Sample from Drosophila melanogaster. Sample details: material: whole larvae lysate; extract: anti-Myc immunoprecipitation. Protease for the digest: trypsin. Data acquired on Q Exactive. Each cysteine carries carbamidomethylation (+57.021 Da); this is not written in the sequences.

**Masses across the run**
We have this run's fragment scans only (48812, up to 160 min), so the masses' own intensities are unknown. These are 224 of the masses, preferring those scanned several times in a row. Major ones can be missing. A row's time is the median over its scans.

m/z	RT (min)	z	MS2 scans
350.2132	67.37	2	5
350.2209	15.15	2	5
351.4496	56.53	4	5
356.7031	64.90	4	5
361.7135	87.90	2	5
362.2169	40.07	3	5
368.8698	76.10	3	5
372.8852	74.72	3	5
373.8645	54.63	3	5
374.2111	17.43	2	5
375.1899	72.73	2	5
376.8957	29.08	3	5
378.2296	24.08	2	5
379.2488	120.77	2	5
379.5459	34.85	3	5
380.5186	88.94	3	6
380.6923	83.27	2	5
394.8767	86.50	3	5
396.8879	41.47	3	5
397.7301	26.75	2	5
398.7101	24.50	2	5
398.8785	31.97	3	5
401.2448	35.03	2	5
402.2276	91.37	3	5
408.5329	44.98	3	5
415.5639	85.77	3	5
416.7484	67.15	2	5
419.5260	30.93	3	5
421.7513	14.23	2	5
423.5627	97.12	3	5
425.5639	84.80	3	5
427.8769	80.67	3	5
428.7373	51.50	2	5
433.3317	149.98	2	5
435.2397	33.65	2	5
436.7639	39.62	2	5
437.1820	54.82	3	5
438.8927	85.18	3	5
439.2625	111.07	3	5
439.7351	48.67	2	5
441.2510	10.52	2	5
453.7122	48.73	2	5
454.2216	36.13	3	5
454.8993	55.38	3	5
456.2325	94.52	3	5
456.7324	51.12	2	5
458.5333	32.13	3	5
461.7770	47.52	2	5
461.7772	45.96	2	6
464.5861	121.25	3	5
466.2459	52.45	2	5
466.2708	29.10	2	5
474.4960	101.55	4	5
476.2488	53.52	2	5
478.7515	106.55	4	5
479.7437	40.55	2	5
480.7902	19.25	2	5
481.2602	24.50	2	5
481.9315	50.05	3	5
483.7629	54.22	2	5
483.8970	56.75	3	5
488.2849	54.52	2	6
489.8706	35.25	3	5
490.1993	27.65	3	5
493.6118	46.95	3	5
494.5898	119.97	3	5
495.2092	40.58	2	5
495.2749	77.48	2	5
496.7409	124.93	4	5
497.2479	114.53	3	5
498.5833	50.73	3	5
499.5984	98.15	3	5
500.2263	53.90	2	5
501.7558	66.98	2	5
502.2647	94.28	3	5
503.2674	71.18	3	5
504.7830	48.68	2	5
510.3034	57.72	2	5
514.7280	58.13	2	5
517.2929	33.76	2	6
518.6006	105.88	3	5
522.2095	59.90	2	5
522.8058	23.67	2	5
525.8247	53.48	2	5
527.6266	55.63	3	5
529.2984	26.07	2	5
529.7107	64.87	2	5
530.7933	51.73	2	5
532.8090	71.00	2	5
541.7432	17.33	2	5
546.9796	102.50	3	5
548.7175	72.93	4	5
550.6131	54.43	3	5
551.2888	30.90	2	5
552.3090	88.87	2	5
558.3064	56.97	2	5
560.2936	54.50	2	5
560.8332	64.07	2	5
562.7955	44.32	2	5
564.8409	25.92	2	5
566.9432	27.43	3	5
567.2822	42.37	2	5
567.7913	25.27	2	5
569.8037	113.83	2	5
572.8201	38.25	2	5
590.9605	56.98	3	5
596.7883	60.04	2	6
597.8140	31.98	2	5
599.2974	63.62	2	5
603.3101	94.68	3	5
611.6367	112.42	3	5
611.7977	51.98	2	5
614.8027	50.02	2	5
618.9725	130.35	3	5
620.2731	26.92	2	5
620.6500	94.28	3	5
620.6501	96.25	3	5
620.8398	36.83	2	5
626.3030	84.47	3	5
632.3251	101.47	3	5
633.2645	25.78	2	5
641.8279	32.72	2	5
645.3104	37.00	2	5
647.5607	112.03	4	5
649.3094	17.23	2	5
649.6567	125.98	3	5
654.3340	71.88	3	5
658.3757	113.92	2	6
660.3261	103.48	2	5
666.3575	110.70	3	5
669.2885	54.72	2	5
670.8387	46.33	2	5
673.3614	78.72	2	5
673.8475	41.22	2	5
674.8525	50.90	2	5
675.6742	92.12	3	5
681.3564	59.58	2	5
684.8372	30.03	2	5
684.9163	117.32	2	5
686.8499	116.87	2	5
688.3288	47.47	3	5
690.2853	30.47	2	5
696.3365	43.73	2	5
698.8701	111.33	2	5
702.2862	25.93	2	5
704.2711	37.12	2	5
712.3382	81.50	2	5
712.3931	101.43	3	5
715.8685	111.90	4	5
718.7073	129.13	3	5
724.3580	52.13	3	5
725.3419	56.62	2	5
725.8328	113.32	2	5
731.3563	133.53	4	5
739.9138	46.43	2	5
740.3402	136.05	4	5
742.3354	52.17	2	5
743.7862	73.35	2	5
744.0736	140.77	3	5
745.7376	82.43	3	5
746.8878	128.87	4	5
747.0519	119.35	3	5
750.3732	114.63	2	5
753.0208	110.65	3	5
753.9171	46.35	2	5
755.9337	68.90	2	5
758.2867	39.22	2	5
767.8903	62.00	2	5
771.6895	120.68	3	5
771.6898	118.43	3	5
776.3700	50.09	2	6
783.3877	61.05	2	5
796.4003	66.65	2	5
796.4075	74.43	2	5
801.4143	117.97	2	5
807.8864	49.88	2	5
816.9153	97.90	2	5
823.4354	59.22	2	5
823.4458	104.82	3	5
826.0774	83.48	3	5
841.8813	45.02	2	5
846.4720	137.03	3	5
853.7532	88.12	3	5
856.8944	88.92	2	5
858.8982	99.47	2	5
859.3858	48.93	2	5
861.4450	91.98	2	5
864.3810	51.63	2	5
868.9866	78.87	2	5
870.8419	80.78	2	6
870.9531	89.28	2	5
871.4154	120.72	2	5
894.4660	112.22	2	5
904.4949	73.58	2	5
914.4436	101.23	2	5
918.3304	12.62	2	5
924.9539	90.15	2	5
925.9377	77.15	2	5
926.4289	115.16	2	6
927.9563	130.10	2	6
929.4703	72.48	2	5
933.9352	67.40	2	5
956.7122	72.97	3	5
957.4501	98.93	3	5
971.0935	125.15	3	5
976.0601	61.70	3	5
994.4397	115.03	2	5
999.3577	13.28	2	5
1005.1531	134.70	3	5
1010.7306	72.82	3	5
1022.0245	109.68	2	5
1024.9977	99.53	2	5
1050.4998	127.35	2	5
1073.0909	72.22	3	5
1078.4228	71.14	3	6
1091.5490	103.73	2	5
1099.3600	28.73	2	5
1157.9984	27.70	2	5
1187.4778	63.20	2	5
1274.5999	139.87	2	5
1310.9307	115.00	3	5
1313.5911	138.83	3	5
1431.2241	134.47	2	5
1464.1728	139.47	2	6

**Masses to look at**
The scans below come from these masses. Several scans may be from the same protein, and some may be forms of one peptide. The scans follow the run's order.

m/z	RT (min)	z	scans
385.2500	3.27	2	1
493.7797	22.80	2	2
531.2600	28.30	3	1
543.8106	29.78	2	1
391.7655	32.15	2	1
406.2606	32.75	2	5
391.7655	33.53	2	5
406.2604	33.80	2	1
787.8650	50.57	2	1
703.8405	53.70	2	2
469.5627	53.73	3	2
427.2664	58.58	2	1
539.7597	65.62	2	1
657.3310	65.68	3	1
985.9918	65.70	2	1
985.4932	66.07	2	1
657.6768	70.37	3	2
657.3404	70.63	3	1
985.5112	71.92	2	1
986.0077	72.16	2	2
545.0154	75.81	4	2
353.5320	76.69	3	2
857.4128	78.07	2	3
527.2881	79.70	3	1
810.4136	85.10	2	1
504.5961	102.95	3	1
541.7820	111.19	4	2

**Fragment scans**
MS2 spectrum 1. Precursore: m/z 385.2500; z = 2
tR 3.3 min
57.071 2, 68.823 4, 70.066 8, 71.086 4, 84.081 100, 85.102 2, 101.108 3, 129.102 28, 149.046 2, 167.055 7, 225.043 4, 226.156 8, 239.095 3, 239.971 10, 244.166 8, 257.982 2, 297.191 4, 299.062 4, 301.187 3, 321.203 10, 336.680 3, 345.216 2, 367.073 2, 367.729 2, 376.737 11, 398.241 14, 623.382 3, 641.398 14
Fragment annotation: y(2) +PK (244.166); y(6) (641.398); y(6)^2+ (321.203); b(3) +KTA (301.187); b(4) +P (398.241); b(6) +KP (623.382); y(1)-H2O (129.102); y(2)-H2O (226.156); a(1) (101.108); parent-NH3^2+ (376.737); int(APK) (297.191); immonium P (70.066); immonium K-NH3 (84.081)
Candidate: KTAPKPK
Confidence: 40%
Close rivals: KPAKTPK (prob. 35%)

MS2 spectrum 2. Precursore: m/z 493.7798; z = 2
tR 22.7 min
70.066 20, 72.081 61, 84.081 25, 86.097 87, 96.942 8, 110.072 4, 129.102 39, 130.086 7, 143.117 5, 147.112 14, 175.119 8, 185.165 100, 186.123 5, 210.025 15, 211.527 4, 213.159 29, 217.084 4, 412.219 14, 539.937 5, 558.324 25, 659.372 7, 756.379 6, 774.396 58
Fragment annotation: y(1) +K (147.112); y(5) (558.324); y(6) +T (659.372); y(7) +D (774.396); b(2) +VI (213.159); y(1)-H2O (129.102); y(1)-NH3 (130.086); a(2) (185.165); int(GK) (186.123); int(DT) (217.084); int(PEGK) (412.219); immonium P (70.066); immonium V (72.081); immonium K-NH3 (84.081); immonium L/I (86.097)
Candidate: VIDTPEGKK
Confidence: 99%

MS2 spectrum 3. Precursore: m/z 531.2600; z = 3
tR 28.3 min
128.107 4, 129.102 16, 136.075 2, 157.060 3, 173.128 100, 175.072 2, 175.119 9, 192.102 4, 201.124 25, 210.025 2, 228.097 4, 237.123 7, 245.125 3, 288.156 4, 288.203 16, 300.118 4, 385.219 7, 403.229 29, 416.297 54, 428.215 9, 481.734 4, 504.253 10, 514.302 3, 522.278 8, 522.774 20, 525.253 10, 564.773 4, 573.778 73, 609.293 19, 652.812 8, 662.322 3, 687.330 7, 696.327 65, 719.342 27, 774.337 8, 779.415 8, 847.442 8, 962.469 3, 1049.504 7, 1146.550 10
Fragment annotation: y(1) +R (175.119); y(6) (504.253); y(8) +SA (662.322); y(9) +G (719.342); y(10) +K (847.442); y(11) +D (962.469); y(11)^2+ (481.734); y(12) +S (1049.504); y(12)^2+ (525.253); y(13) +P (1146.550); y(13)^2+ (573.778); y(14)^2+ +A (609.293); y(15)^2+ +S (652.812); y(16)^2+ +S (696.327); b(2) +SI (201.124); b(3) +S (288.156); y(2)-NH3 (245.125); y(13)-H2O^2+ (564.773); y(16)-H2O^2+ (687.330); b(5)-H2O (428.215); a(2) (173.128); int(SS-H2O) (157.060); int(SS) (175.072); int(PSD) (300.118)
Candidate: SISSAPSDKGSAGGAGSR
Confidence: 99%

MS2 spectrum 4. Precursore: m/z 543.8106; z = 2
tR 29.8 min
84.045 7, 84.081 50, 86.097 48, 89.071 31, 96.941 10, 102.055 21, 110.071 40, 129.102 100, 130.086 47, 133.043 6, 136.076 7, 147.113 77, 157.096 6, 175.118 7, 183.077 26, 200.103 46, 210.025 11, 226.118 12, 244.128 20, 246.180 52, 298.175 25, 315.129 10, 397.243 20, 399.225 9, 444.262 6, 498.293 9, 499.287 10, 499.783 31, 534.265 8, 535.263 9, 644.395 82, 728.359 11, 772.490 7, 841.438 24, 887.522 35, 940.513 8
Fragment annotation: y(1) +K (147.113); y(2) +V (246.180); y(6) (644.395); y(7) +K (772.490); y(8) +D (887.522); y(8)^2+ (444.262); b(2) +AQ (200.103); b(3) +D (315.129); b(7) (728.359); b(8) +L (841.438); b(9) +V (940.513); y(1)-H2O (129.102); y(1)-NH3 (130.086); y(9)-H2O^2+ (499.287); y(9)-NH3^2+ (499.783); b(2)-NH3 (183.077); int(DK) (244.128); int(PSTL) (399.225); int(PSTLV) (498.293); immonium Q-NH3 (84.045); immonium K-NH3 (84.081); immonium L/I (86.097)
Candidate: AQDKPSTLVK
Confidence: 99%

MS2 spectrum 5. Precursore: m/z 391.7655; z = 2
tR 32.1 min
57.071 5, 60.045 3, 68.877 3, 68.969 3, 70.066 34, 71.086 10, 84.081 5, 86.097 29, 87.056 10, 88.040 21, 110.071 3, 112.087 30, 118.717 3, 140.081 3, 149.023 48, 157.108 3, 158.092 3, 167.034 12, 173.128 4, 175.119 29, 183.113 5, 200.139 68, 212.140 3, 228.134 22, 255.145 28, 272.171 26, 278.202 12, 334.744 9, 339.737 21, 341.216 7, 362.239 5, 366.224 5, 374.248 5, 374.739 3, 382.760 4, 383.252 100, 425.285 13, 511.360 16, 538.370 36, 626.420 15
Fragment annotation: none
Candidate: unassigned

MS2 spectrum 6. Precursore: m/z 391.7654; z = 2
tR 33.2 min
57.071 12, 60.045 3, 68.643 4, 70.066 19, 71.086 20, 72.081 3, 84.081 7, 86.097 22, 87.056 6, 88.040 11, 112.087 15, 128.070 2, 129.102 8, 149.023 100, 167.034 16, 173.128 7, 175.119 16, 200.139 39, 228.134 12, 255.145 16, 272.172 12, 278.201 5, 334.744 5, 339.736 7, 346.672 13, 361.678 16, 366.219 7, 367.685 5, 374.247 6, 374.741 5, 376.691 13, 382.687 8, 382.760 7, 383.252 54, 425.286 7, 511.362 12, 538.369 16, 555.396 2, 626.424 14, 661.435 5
Fragment annotation: y(1) +R (175.119); y(2) +P (272.172); y(5) +IKI (626.424); b(5) (511.362); y(2)-NH3 (255.145); a(2) (129.102); parent-H2O^2+ (382.760); parent-NH3^2+ (383.252); immonium P (70.066); immonium V (72.081); immonium K-NH3 (84.081); immonium L/I (86.097); immonium R-NH3 (112.087)
Candidate: VGIKIPR
Confidence: 15%
Close rivals: VGLKLPR (prob. 15%)

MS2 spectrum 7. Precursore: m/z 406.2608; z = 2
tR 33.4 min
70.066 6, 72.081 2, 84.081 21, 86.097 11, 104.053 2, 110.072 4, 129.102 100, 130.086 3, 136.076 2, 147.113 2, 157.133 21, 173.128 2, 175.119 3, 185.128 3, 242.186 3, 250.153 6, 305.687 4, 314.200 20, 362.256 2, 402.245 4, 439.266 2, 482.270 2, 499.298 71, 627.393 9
Fragment annotation: y(1) +R (175.119); y(4) +GLG (402.245); y(5) +P (499.298); y(5)^2+ (250.153); y(6) +K (627.393); y(6)^2+ (314.200); b(2) +AI (185.128); y(5)-NH3 (482.270); y(6)-NH3^2+ (305.687); a(2) (157.133); int(IK) (242.186); immonium P (70.066); immonium K-NH3 (84.081); immonium L/I (86.097)
Candidate: AIKPGLGR
Confidence: 98%

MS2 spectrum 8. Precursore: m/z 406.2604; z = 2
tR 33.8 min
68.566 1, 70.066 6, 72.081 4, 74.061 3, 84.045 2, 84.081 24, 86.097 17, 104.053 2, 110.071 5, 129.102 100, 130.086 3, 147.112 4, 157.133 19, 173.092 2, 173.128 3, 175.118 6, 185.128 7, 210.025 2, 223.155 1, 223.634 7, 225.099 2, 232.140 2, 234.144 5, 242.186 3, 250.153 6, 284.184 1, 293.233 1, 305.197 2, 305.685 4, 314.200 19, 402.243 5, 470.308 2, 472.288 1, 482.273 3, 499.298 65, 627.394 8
The same precursor as scan 7 and at about the same time. Recurring here: that scan's b(2), y(1), y(4), y(5), y(5)^2+, y(6) and y(6)^2+.
Fragment annotation: y(1) +R (175.118); y(2) +G (232.140); y(4) +GL (402.243); y(5) +P (499.298); y(5)^2+ (250.153); y(6) +K (627.394); y(6)^2+ (314.200); b(2) +AI (185.128); y(5)-NH3 (482.273); y(6)-NH3^2+ (305.685); a(2) (157.133); int(IK) (242.186); immonium P (70.066); immonium K-NH3 (84.081); immonium L/I (86.097)
Candidate: AIKPGLGR
Confidence: 99%

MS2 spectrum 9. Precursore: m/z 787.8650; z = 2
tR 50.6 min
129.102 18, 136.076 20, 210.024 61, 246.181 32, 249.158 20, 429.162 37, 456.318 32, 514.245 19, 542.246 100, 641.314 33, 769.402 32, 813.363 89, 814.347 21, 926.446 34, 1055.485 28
Fragment annotation: y(7) (641.314); y(9) +GD (813.363); y(10) +I (926.446); y(11) +E (1055.485); a(2) (249.158); immonium Y (136.076)
Candidate: IYNEEIGDGGGHSAR
Confidence: 90%

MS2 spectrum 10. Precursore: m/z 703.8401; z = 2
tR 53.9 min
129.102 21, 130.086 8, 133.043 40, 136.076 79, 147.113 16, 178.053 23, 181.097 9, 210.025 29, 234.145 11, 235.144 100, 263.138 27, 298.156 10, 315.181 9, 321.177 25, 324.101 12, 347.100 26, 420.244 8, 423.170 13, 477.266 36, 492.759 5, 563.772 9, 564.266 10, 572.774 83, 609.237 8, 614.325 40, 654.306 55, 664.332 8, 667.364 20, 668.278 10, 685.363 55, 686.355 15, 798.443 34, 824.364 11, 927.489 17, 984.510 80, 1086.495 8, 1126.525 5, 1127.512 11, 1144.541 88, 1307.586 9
Fragment annotation: y(1) +K (147.113); y(2) +S (234.145); y(3) +S (321.177); y(4) +V (420.244); y(5) +G (477.266); y(6) +H (614.325); y(7) +A (685.363); y(8) +I (798.443); y(9) +E (927.489); y(10) +G (984.510); y(10)^2+ (492.759); y(11) +C (1144.541); y(11)^2+ (572.774); y(12)^2+ +Y (654.306); b(2) +VY (263.138); b(3) +C (423.170); b(5) +GE (609.237); b(10) (1086.495); y(1)-H2O (129.102); y(1)-NH3 (130.086); y(11)-H2O (1126.525); y(11)-NH3 (1127.512); y(11)-H2O^2+ (563.772); y(11)-NH3^2+ (564.266); a(2) (235.144); int(YC) (324.101); int(CGE) (347.100); immonium C(cam) (133.043); immonium Y (136.076)
Candidate: VYCGEIAHGVSSK
Confidence: 99%

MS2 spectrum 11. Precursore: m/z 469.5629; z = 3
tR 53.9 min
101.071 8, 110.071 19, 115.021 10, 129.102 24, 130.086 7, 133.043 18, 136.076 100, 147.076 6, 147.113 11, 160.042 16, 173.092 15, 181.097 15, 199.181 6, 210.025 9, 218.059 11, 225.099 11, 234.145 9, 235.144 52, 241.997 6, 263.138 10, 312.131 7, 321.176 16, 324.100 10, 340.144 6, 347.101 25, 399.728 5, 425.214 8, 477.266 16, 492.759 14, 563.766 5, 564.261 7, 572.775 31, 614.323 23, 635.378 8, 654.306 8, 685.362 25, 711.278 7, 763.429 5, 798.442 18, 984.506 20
Same neutral mass as scan 10, in a different charge state and at about the same time. Shared peaks include scan 10's y(5), y(6), y(7), y(8), y(10), y(10)^2+, y(11)^2+ and y(12)^2+.
Fragment annotation: y(1) +K (147.113); y(2) +S (234.145); y(3) +S (321.176); y(5) +GV (477.266); y(6) +H (614.323); y(7) +A (685.362); y(8) +I (798.442); y(8)^2+ (399.728); y(10) +GE (984.506); y(10)^2+ (492.759); y(11)^2+ +C (572.775); y(12)^2+ +Y (654.306); b(2) +VY (263.138); y(1)-H2O (129.102); y(1)-NH3 (130.086); y(11)-H2O^2+ (563.766); y(11)-NH3^2+ (564.261); a(2) (235.144); int(CG) (218.059); int(YC) (324.100); int(CGE) (347.101); immonium H (110.071); immonium C(cam) (133.043); immonium Y (136.076)
Candidate: VYCGEIAHGVSSK
Confidence: 99%

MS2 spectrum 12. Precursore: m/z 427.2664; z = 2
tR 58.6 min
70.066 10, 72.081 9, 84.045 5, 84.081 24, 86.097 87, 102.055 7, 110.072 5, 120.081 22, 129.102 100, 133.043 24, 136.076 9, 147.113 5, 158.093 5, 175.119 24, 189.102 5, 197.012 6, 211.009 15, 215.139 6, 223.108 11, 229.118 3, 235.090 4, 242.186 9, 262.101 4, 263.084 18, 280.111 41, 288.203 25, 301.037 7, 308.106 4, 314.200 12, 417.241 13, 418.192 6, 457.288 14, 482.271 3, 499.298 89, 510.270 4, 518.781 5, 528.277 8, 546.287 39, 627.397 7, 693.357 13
Compared with scan 7, the neutral mass is about 42.01 Da heavier. Shared peaks include scan 7's y(1), y(5), y(6) and y(6)^2+.
Fragment annotation: y(1) +R (175.119); y(5) (499.298); y(6) +K (627.397); y(6)^2+ (314.200); y(1)-NH3 (158.093); y(5)-NH3 (482.271); immonium P (70.066); immonium K-NH3 (84.081); immonium L/I (86.097)
Candidate: [+42.0106]-AIKPGLGR
Confidence: 90%

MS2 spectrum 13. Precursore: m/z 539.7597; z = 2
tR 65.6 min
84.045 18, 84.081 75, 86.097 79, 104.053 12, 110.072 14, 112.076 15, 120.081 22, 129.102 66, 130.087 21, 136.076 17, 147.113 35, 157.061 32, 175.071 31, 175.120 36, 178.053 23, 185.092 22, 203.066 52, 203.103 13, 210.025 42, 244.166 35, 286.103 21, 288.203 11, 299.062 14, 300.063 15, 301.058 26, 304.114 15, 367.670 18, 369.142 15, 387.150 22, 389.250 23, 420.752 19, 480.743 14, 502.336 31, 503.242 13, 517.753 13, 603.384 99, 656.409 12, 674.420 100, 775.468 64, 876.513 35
Fragment annotation: none
Candidate: unidentified

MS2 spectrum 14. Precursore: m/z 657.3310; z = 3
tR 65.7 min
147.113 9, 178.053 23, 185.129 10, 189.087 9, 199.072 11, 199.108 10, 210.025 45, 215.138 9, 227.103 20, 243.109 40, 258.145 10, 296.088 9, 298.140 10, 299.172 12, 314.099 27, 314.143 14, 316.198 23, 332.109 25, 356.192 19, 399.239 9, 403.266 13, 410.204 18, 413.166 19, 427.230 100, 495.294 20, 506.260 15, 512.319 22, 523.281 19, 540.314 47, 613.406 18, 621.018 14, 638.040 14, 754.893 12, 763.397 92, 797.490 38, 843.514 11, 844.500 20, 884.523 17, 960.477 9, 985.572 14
Fragment annotation: y(1) +K (147.113); y(3) +KQ (403.266); y(5) +PI (613.406); y(7) +PS (797.490); y(8) +S (884.523); y(9) +T (985.572); y(14)^2+ (763.397); b(3) +ESD (332.109); y(2)-NH3 (258.145); y(14)-NH3^2+ (754.893); b(2)-H2O (199.072); b(3)-H2O (314.099); a(2) (189.087); int(PEA) (298.140); int(PEAD) (413.166)
Candidate: ESDLPEADQTSPSPIKQK
Confidence: 90%

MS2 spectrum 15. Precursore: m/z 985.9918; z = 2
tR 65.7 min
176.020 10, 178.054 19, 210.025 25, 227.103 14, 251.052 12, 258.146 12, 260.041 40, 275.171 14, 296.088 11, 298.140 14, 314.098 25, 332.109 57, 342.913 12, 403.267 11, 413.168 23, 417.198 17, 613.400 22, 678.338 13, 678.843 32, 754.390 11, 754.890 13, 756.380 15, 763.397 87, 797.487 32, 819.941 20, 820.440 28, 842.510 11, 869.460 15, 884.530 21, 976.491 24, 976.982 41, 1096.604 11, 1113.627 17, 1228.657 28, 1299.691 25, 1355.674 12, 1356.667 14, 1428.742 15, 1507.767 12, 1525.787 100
Fragment annotation: y(2) +QK (275.171); y(3) +K (403.267); y(5) +PI (613.400); y(7) +PS (797.487); y(8) +S (884.530); y(10) +QT (1113.627); y(11) +D (1228.657); y(12) +A (1299.691); y(13) +E (1428.742); y(14) +P (1525.787); y(14)^2+ (763.397); y(15)^2+ +L (819.941); b(3) +ESD (332.109); y(2)-NH3 (258.146); y(10)-NH3 (1096.604); y(14)-H2O (1507.767); y(14)-H2O^2+ (754.390); y(14)-NH3^2+ (754.890); b(3)-H2O (314.098); parent-H2O^2+ (976.491); parent-NH3^2+ (976.982); int(PE) (227.103); int(PEA) (298.140); int(PEAD) (413.168); y(15)^2+ isotope (820.440)
Candidate: ESDLPEADQTSPSPIKQK at M+1
Confidence: 99%

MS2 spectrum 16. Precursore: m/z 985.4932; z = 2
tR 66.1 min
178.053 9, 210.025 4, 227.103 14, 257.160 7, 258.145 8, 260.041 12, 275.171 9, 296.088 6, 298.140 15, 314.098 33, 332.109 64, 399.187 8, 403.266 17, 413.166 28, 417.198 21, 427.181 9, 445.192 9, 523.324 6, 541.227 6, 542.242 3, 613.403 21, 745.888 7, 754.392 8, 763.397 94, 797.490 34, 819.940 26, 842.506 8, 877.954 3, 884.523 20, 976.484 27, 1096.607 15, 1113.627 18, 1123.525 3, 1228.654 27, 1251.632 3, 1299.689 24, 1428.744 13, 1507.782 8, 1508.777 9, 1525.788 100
Same neutral mass as scan 14, at another charge and at about the same time. The peaks in common include scan 14's b(3), y(3), y(5), y(7), y(8) and y(14)^2+.
Fragment annotation: y(2) +QK (275.171); y(3) +K (403.266); y(5) +PI (613.403); y(7) +PS (797.490); y(8) +S (884.523); y(10) +QT (1113.627); y(11) +D (1228.654); y(12) +A (1299.689); y(13) +E (1428.744); y(14) +P (1525.788); y(14)^2+ (763.397); y(15)^2+ +L (819.940); b(3) +ESD (332.109); b(4) +L (445.192); b(5) +P (542.242); y(2)-H2O (257.160); y(2)-NH3 (258.145); y(10)-NH3 (1096.607); y(14)-H2O (1507.782); y(14)-H2O^2+ (754.392); b(3)-H2O (314.098); b(4)-H2O (427.181); a(4) (417.198); parent-H2O^2+ (976.484); int(PE) (227.103); int(PEA) (298.140); int(PEAD) (413.166); int(PSPIK) (523.324); int(PEADQ) (541.227); y(14)-H2O isotope (1508.777)
Candidate: ESDLPEADQTSPSPIKQK
Confidence: 99%

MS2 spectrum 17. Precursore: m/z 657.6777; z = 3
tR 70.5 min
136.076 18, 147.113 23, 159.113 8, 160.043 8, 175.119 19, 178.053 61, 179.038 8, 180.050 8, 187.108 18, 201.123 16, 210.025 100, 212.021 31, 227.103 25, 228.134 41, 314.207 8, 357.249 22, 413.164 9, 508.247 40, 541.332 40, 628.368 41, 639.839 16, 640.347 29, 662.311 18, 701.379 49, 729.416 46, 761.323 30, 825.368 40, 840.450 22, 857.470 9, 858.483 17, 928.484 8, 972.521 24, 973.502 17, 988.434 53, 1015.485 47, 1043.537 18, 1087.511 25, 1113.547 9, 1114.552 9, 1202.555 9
Fragment annotation: y(1) +K (147.113); y(3) +PI (357.249); y(5) +PS (541.332); y(6) +S (628.368); y(7) +T (729.416); y(8) +Q (857.470); y(10) +AD (1043.537); b(6) (701.379); b(10) (1113.547); y(8)-NH3 (840.450); b(4)-H2O^2+ (228.134); int(PEAD) (413.164); b(10) isotope (1114.552)
Candidate: KKESDLPEADQTSPSPIK at M+1
Confidence: 90%

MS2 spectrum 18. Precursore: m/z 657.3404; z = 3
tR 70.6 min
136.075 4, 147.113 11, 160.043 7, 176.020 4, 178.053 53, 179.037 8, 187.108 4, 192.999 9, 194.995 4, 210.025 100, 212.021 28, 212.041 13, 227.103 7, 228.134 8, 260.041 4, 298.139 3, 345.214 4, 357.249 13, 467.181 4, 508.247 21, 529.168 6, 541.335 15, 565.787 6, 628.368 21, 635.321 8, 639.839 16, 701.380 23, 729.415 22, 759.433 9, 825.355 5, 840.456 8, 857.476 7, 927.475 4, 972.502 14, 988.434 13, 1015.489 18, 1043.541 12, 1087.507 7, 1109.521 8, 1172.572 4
Fragment annotation: y(1) +K (147.113); y(3) +PI (357.249); y(5) +PS (541.335); y(6) +S (628.368); y(7) +T (729.415); y(8) +Q (857.476); y(9) +D (972.502); y(10) +A (1043.541); y(11) +E (1172.572); y(12)^2+ +P (635.321); b(6) (701.380); b(8) +PE (927.475); y(8)-NH3 (840.456); b(4)-H2O^2+ (228.134); int(PEA) (298.139)
Candidate: KKESDLPEADQTSPSPIK
Confidence: 99%

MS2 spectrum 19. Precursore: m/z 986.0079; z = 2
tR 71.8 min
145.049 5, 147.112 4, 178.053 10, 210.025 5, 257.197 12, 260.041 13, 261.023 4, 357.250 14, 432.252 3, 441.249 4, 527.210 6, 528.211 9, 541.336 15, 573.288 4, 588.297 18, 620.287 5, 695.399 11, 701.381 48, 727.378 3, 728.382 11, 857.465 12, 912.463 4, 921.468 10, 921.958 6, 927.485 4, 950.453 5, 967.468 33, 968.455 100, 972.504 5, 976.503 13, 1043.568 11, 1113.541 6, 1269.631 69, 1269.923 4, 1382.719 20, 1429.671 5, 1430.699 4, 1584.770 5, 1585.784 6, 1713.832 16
Fragment annotation: y(1) +K (147.112); y(3) +PI (357.250); y(5) +PS (541.336); y(8) +QTS (857.465); y(9) +D (972.504); y(12) +PEA (1269.631); y(13) +L (1382.719); y(15) +SD (1584.770); y(16) +E (1713.832); y(17)^2+ +K (921.468); b(2) +KK (257.197); b(5) +ESD (588.297); b(6) +L (701.381); b(8) +PE (927.485); b(10) +AD (1113.541); b(13) +QTS (1429.671); b(17)^2+ (912.463); parent-H2O^2+ (976.503); y(15) isotope (1585.784)
Candidate: KKESDLPEADQTSPSPIK at M+1
Confidence: 99%

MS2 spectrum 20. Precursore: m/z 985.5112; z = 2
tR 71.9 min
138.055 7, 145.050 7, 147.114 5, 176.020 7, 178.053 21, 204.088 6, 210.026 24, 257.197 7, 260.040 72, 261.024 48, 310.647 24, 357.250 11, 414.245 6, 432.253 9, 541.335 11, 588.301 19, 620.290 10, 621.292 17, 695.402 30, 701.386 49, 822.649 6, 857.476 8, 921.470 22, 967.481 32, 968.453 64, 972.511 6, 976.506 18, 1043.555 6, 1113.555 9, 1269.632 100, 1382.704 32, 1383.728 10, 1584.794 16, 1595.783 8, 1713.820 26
The same neutral mass as scan 18, at another charge. Shared peaks include scan 18's b(6), y(1), y(3), y(5), y(8), y(9) and y(10).
Fragment annotation: y(1) +K (147.114); y(3) +PI (357.250); y(5) +PS (541.335); y(8) +QTS (857.476); y(9) +D (972.511); y(10) +A (1043.555); y(12) +PE (1269.632); y(13) +L (1382.704); y(15) +SD (1584.794); y(16) +E (1713.820); y(17)^2+ +K (921.470); b(2) +KK (257.197); b(5) +ESD (588.301); b(6) +L (701.386); b(10) (1113.555); b(11)^2+ +Q (621.292); b(15)-H2O (1595.783); parent-H2O^2+ (976.506)
Candidate: KKESDLPEADQTSPSPIK
Confidence: 99%

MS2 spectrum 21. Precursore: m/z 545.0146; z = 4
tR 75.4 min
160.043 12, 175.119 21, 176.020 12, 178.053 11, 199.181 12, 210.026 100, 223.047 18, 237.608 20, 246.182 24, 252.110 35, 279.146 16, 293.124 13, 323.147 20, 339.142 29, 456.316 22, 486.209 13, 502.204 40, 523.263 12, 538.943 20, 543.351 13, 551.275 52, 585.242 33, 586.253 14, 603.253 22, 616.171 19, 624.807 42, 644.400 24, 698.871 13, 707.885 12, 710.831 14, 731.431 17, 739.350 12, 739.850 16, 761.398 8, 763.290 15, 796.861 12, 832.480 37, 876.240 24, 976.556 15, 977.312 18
Fragment annotation: y(2) +VK (246.182); y(4) +PI (456.316); y(5) +S (543.351); y(6) +T (644.400); y(7) +S (731.431); y(8) +T (832.480); y(13)^2+ (707.885); b(2) +HN (252.110); b(3) +S (339.142); b(4) +Y (502.204); b(5) +T (603.253); b(6) +C (763.290); y(13)-H2O^2+ (698.871); b(5)-H2O (585.242); b(5)-H2O^2+ (293.124)
Candidate: HNSYTCEATH[+15.9949]KTSTSPIVK
Confidence: 65%

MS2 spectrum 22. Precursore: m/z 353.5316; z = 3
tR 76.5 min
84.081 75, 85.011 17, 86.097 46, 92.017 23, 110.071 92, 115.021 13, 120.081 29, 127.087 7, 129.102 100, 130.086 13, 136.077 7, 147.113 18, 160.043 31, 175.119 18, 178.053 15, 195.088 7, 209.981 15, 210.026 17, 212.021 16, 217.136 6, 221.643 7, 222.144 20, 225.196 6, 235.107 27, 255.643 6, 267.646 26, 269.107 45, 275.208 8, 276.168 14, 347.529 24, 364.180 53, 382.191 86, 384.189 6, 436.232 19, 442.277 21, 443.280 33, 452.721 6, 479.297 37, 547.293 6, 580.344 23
Fragment annotation: y(1) +K (147.113); y(2) +K (275.208); y(4) +GF (479.297); y(5) +T (580.344); b(2) +HM (269.107); b(3) +L (382.191); y(1)-H2O (129.102); y(1)-NH3 (130.086); b(3)-H2O (364.180); parent-H2O^3+ (347.529); int(FK) (276.168); immonium K-NH3 (84.081); immonium L/I (86.097); immonium H (110.071); immonium F (120.081)
Candidate: HMLPTGFKK
Confidence: 99%

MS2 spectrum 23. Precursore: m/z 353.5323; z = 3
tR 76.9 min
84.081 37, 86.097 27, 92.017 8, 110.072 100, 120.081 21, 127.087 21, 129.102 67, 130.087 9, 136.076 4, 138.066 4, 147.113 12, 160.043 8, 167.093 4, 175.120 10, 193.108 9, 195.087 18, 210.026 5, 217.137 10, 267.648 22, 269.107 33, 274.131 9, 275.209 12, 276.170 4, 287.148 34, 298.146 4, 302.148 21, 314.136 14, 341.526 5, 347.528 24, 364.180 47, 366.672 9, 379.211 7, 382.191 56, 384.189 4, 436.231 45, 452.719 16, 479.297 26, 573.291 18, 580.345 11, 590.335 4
The same precursor as scan 22 and at about the same time. Recurring here: that scan's b(2), b(3), y(1), y(2), y(4) and y(5).
Fragment annotation: y(1) +K (147.113); y(2) +K (275.209); y(4) +GF (479.297); y(5) +T (580.345); b(2) +HM (269.107); b(3) +L (382.191); y(1)-H2O (129.102); y(1)-NH3 (130.087); b(3)-H2O (364.180); parent-H2O^3+ (347.528); int(FK) (276.170); immonium K-NH3 (84.081); immonium L/I (86.097); immonium H (110.072); immonium F (120.081)
Candidate: HMLPTGFKK
Confidence: 99%

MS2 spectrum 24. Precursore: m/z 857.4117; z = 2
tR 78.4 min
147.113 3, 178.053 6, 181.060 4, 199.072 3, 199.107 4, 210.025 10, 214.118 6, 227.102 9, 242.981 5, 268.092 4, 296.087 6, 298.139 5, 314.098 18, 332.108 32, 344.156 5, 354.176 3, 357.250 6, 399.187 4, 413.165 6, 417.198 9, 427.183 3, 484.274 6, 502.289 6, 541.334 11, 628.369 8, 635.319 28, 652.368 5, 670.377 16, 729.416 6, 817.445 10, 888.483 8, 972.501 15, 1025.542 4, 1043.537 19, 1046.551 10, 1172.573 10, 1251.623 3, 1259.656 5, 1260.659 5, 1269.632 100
Compared with scan 14, this peptide measures about 256.16 Da lighter. Recurring here: that scan's b(3) and y(1). Moved by the same mass, divided by the ion's charge: scan 14's y(5) to 357.250 (y(3) here), y(7) to 541.334 (y(5) here), y(8) to 628.369 (y(6) here), y(9) to 729.416 (y(7) here), y(14)^2+ to 635.319 (y(12)^2+ here).
Fragment annotation: y(1) +K (147.113); y(3) +PI (357.250); y(5) +PS (541.334); y(6) +S (628.369); y(7) +T (729.416); y(9) +DQ (972.501); y(10) +A (1043.537); y(11) +E (1172.573); y(12) +P (1269.632); y(12)^2+ (635.319); b(3) +ESD (332.108); y(12)-H2O (1251.623); b(2)-H2O (199.072); b(3)-H2O (314.098); b(4)-H2O (427.183); int(PE-CO) (199.107); int(PE) (227.102); int(PEA) (298.139); int(PEAD) (413.165)
Candidate: ESDLPEADQTSPSPIK
Confidence: 99%

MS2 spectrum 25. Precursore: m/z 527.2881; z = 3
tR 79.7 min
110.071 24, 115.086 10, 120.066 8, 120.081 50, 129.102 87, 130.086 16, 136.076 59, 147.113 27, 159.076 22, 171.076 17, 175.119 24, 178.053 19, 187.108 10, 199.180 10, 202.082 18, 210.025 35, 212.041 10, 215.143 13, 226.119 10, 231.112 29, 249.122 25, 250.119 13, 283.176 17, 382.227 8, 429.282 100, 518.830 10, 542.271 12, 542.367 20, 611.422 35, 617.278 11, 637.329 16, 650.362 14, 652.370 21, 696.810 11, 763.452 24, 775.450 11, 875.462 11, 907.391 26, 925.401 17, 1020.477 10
Fragment annotation: y(1) +K (147.113); y(4) +PGK (429.282); y(4)^2+ (215.143); y(5) +L (542.367); y(12)^2+ (652.370); b(8) (925.401); y(1)-H2O (129.102); y(1)-NH3 (130.086); b(8)-H2O (907.391); b(9)-H2O (1020.477); a(2) (249.122); int(PGK) (283.176); immonium F (120.081); immonium Y (136.076)
Candidate: EFYDKGGQILPGKK
Confidence: 90%

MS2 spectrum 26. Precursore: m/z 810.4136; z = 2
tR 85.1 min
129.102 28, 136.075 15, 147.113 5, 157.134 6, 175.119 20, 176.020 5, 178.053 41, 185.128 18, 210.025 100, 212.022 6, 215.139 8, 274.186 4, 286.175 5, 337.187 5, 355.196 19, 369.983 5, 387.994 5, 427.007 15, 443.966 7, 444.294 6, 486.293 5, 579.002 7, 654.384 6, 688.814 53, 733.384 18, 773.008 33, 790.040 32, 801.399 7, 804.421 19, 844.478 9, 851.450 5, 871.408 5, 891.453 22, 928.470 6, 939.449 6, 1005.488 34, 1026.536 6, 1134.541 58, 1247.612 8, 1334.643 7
Fragment annotation: y(1) +R (175.119); y(2) +V (274.186); y(4) +AV (444.294); y(7) +SSD (733.384); y(8) +A (804.421); y(9) +S (891.453); y(10) +N (1005.488); y(11) +E (1134.541); y(12) +I (1247.612); y(13) +S (1334.643); b(2) +AL (185.128); b(3) +T (286.175); b(5) +SI (486.293); b(4)-H2O (355.196); a(2) (157.134); parent-H2O^2+ (801.399)
Candidate: ALTSIENSASSDAVVR
Confidence: 99%

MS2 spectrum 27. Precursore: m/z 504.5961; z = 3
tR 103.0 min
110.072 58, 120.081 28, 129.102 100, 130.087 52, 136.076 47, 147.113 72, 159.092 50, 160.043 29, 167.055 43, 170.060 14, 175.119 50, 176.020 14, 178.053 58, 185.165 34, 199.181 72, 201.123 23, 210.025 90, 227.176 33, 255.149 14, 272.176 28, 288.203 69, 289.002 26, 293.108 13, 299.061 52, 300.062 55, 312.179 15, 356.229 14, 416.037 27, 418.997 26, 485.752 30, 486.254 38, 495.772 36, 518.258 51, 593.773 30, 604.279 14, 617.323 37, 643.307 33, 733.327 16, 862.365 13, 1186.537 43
Fragment annotation: y(1) +K (147.113); y(9) (1186.537); y(9)^2+ (593.773); y(10)^2+ +V (643.307); b(2) +IL (227.176); y(1)-H2O (129.102); y(1)-NH3 (130.087); a(2) (199.181); immonium H (110.072); immonium W (159.092)
Candidate: ILVDEEHLTWEK
Confidence: 90%

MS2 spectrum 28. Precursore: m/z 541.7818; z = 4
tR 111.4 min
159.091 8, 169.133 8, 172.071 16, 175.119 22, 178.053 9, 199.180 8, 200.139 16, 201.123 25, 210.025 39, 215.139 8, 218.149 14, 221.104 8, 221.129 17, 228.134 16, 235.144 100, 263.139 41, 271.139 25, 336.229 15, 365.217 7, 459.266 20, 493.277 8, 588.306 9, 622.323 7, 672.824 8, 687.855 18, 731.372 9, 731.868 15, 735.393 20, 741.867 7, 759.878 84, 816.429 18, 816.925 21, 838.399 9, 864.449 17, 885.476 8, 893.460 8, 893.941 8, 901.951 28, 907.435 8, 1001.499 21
Fragment annotation: y(2) +AK (218.149); y(3) +F (365.217); y(5) +GA (493.277); y(6) +E (622.323); y(7) +I (735.393); y(8) +E (864.449); y(9) +H (1001.499); y(13)^2+ (687.855); y(14)^2+ +S (731.372); y(15)^2+ +G (759.878); y(16)^2+ +L (816.429); y(18)^2+ +GN (901.951); b(2) +VY (263.139); y(2)-H2O (200.139); y(2)-NH3 (201.123); a(2) (235.144); int(GN) (172.071); int(NL) (228.134); int(VGN) (271.139); y(14)^2+ isotope (731.868); y(16)^2+ isotope (816.925)
Candidate: VYVGNLGSSASKHEIEGAFAK
Confidence: 99%

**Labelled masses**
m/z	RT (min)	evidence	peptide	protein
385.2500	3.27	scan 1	KTAPKPK (only a guess)	-
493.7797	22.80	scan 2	VIDTPEGKK	Glyp
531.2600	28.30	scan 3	SISSAPSDKGSAGGAGSR	schlank
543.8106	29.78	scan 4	AQDKPSTLVK	schlank
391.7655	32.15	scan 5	unknown	-
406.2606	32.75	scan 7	AIKPGLGR	TRAM
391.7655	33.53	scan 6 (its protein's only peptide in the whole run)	VGIKIPR (only a guess)	IP10846p (Q4V4D1), if the peptide is right (rests on one peptide)
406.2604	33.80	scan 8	AIKPGLGR	TRAM
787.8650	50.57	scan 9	IYNEEIGDGGGHSAR	salsa
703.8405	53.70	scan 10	VYCGEIAHGVSSK	RpL32
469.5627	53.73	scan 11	VYCGEIAHGVSSK	RpL32
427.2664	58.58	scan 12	[+42.0106]-AIKPGLGR	TRAM
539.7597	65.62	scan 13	unknown	-
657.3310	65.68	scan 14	ESDLPEADQTSPSPIKQK	TRAM
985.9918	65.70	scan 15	ESDLPEADQTSPSPIKQK at M+1	TRAM
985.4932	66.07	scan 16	ESDLPEADQTSPSPIKQK	TRAM
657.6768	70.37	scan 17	KKESDLPEADQTSPSPIK at M+1	TRAM
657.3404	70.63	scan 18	KKESDLPEADQTSPSPIK	TRAM
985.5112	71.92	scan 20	KKESDLPEADQTSPSPIK	TRAM
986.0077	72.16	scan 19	KKESDLPEADQTSPSPIK at M+1	TRAM
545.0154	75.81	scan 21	HNSYTCEATH[+15.9949]KTSTSPIVK (uncertain)	-
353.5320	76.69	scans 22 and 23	HMLPTGFKK	RpL32
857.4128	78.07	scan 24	ESDLPEADQTSPSPIK	TRAM
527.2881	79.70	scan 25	EFYDKGGQILPGKK	Ssb-c31a
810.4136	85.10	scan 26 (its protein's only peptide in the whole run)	ALTSIENSASSDAVVR	Uncharacterized protein, isoform A (Q9W039) (rests on one peptide)
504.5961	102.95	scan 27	ILVDEEHLTWEK	Glyp
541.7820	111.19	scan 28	VYVGNLGSSASKHEIEGAFAK	Rbp1

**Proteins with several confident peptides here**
- Scans 2 and 27: 2 peptides of Glycogen phosphorylase (Glyp, Q9XTL9). These scans cover residues 207-215 and 353-364 of its 844 residues.
- Scans 3 and 4: 2 peptides of LD18904p (schlank, Q9W423). These scans cover residues 126-135 and 370-387 of its 400 residues.
- Scans 7, 8, 12, 14, 15, 16, 17, 18, 19, 20 and 24: 4 peptides of Translocating chain-associated membrane protein (TRAM, Q9U1L3). These scans cover residues 2-9 and 347-366 of its 368 residues.
- Scans 10, 11, 22 and 23: 2 peptides of Large ribosomal subunit protein eL32 (RpL32, P04359). These scans cover residues 67-75 and 93-105 of its 134 residues.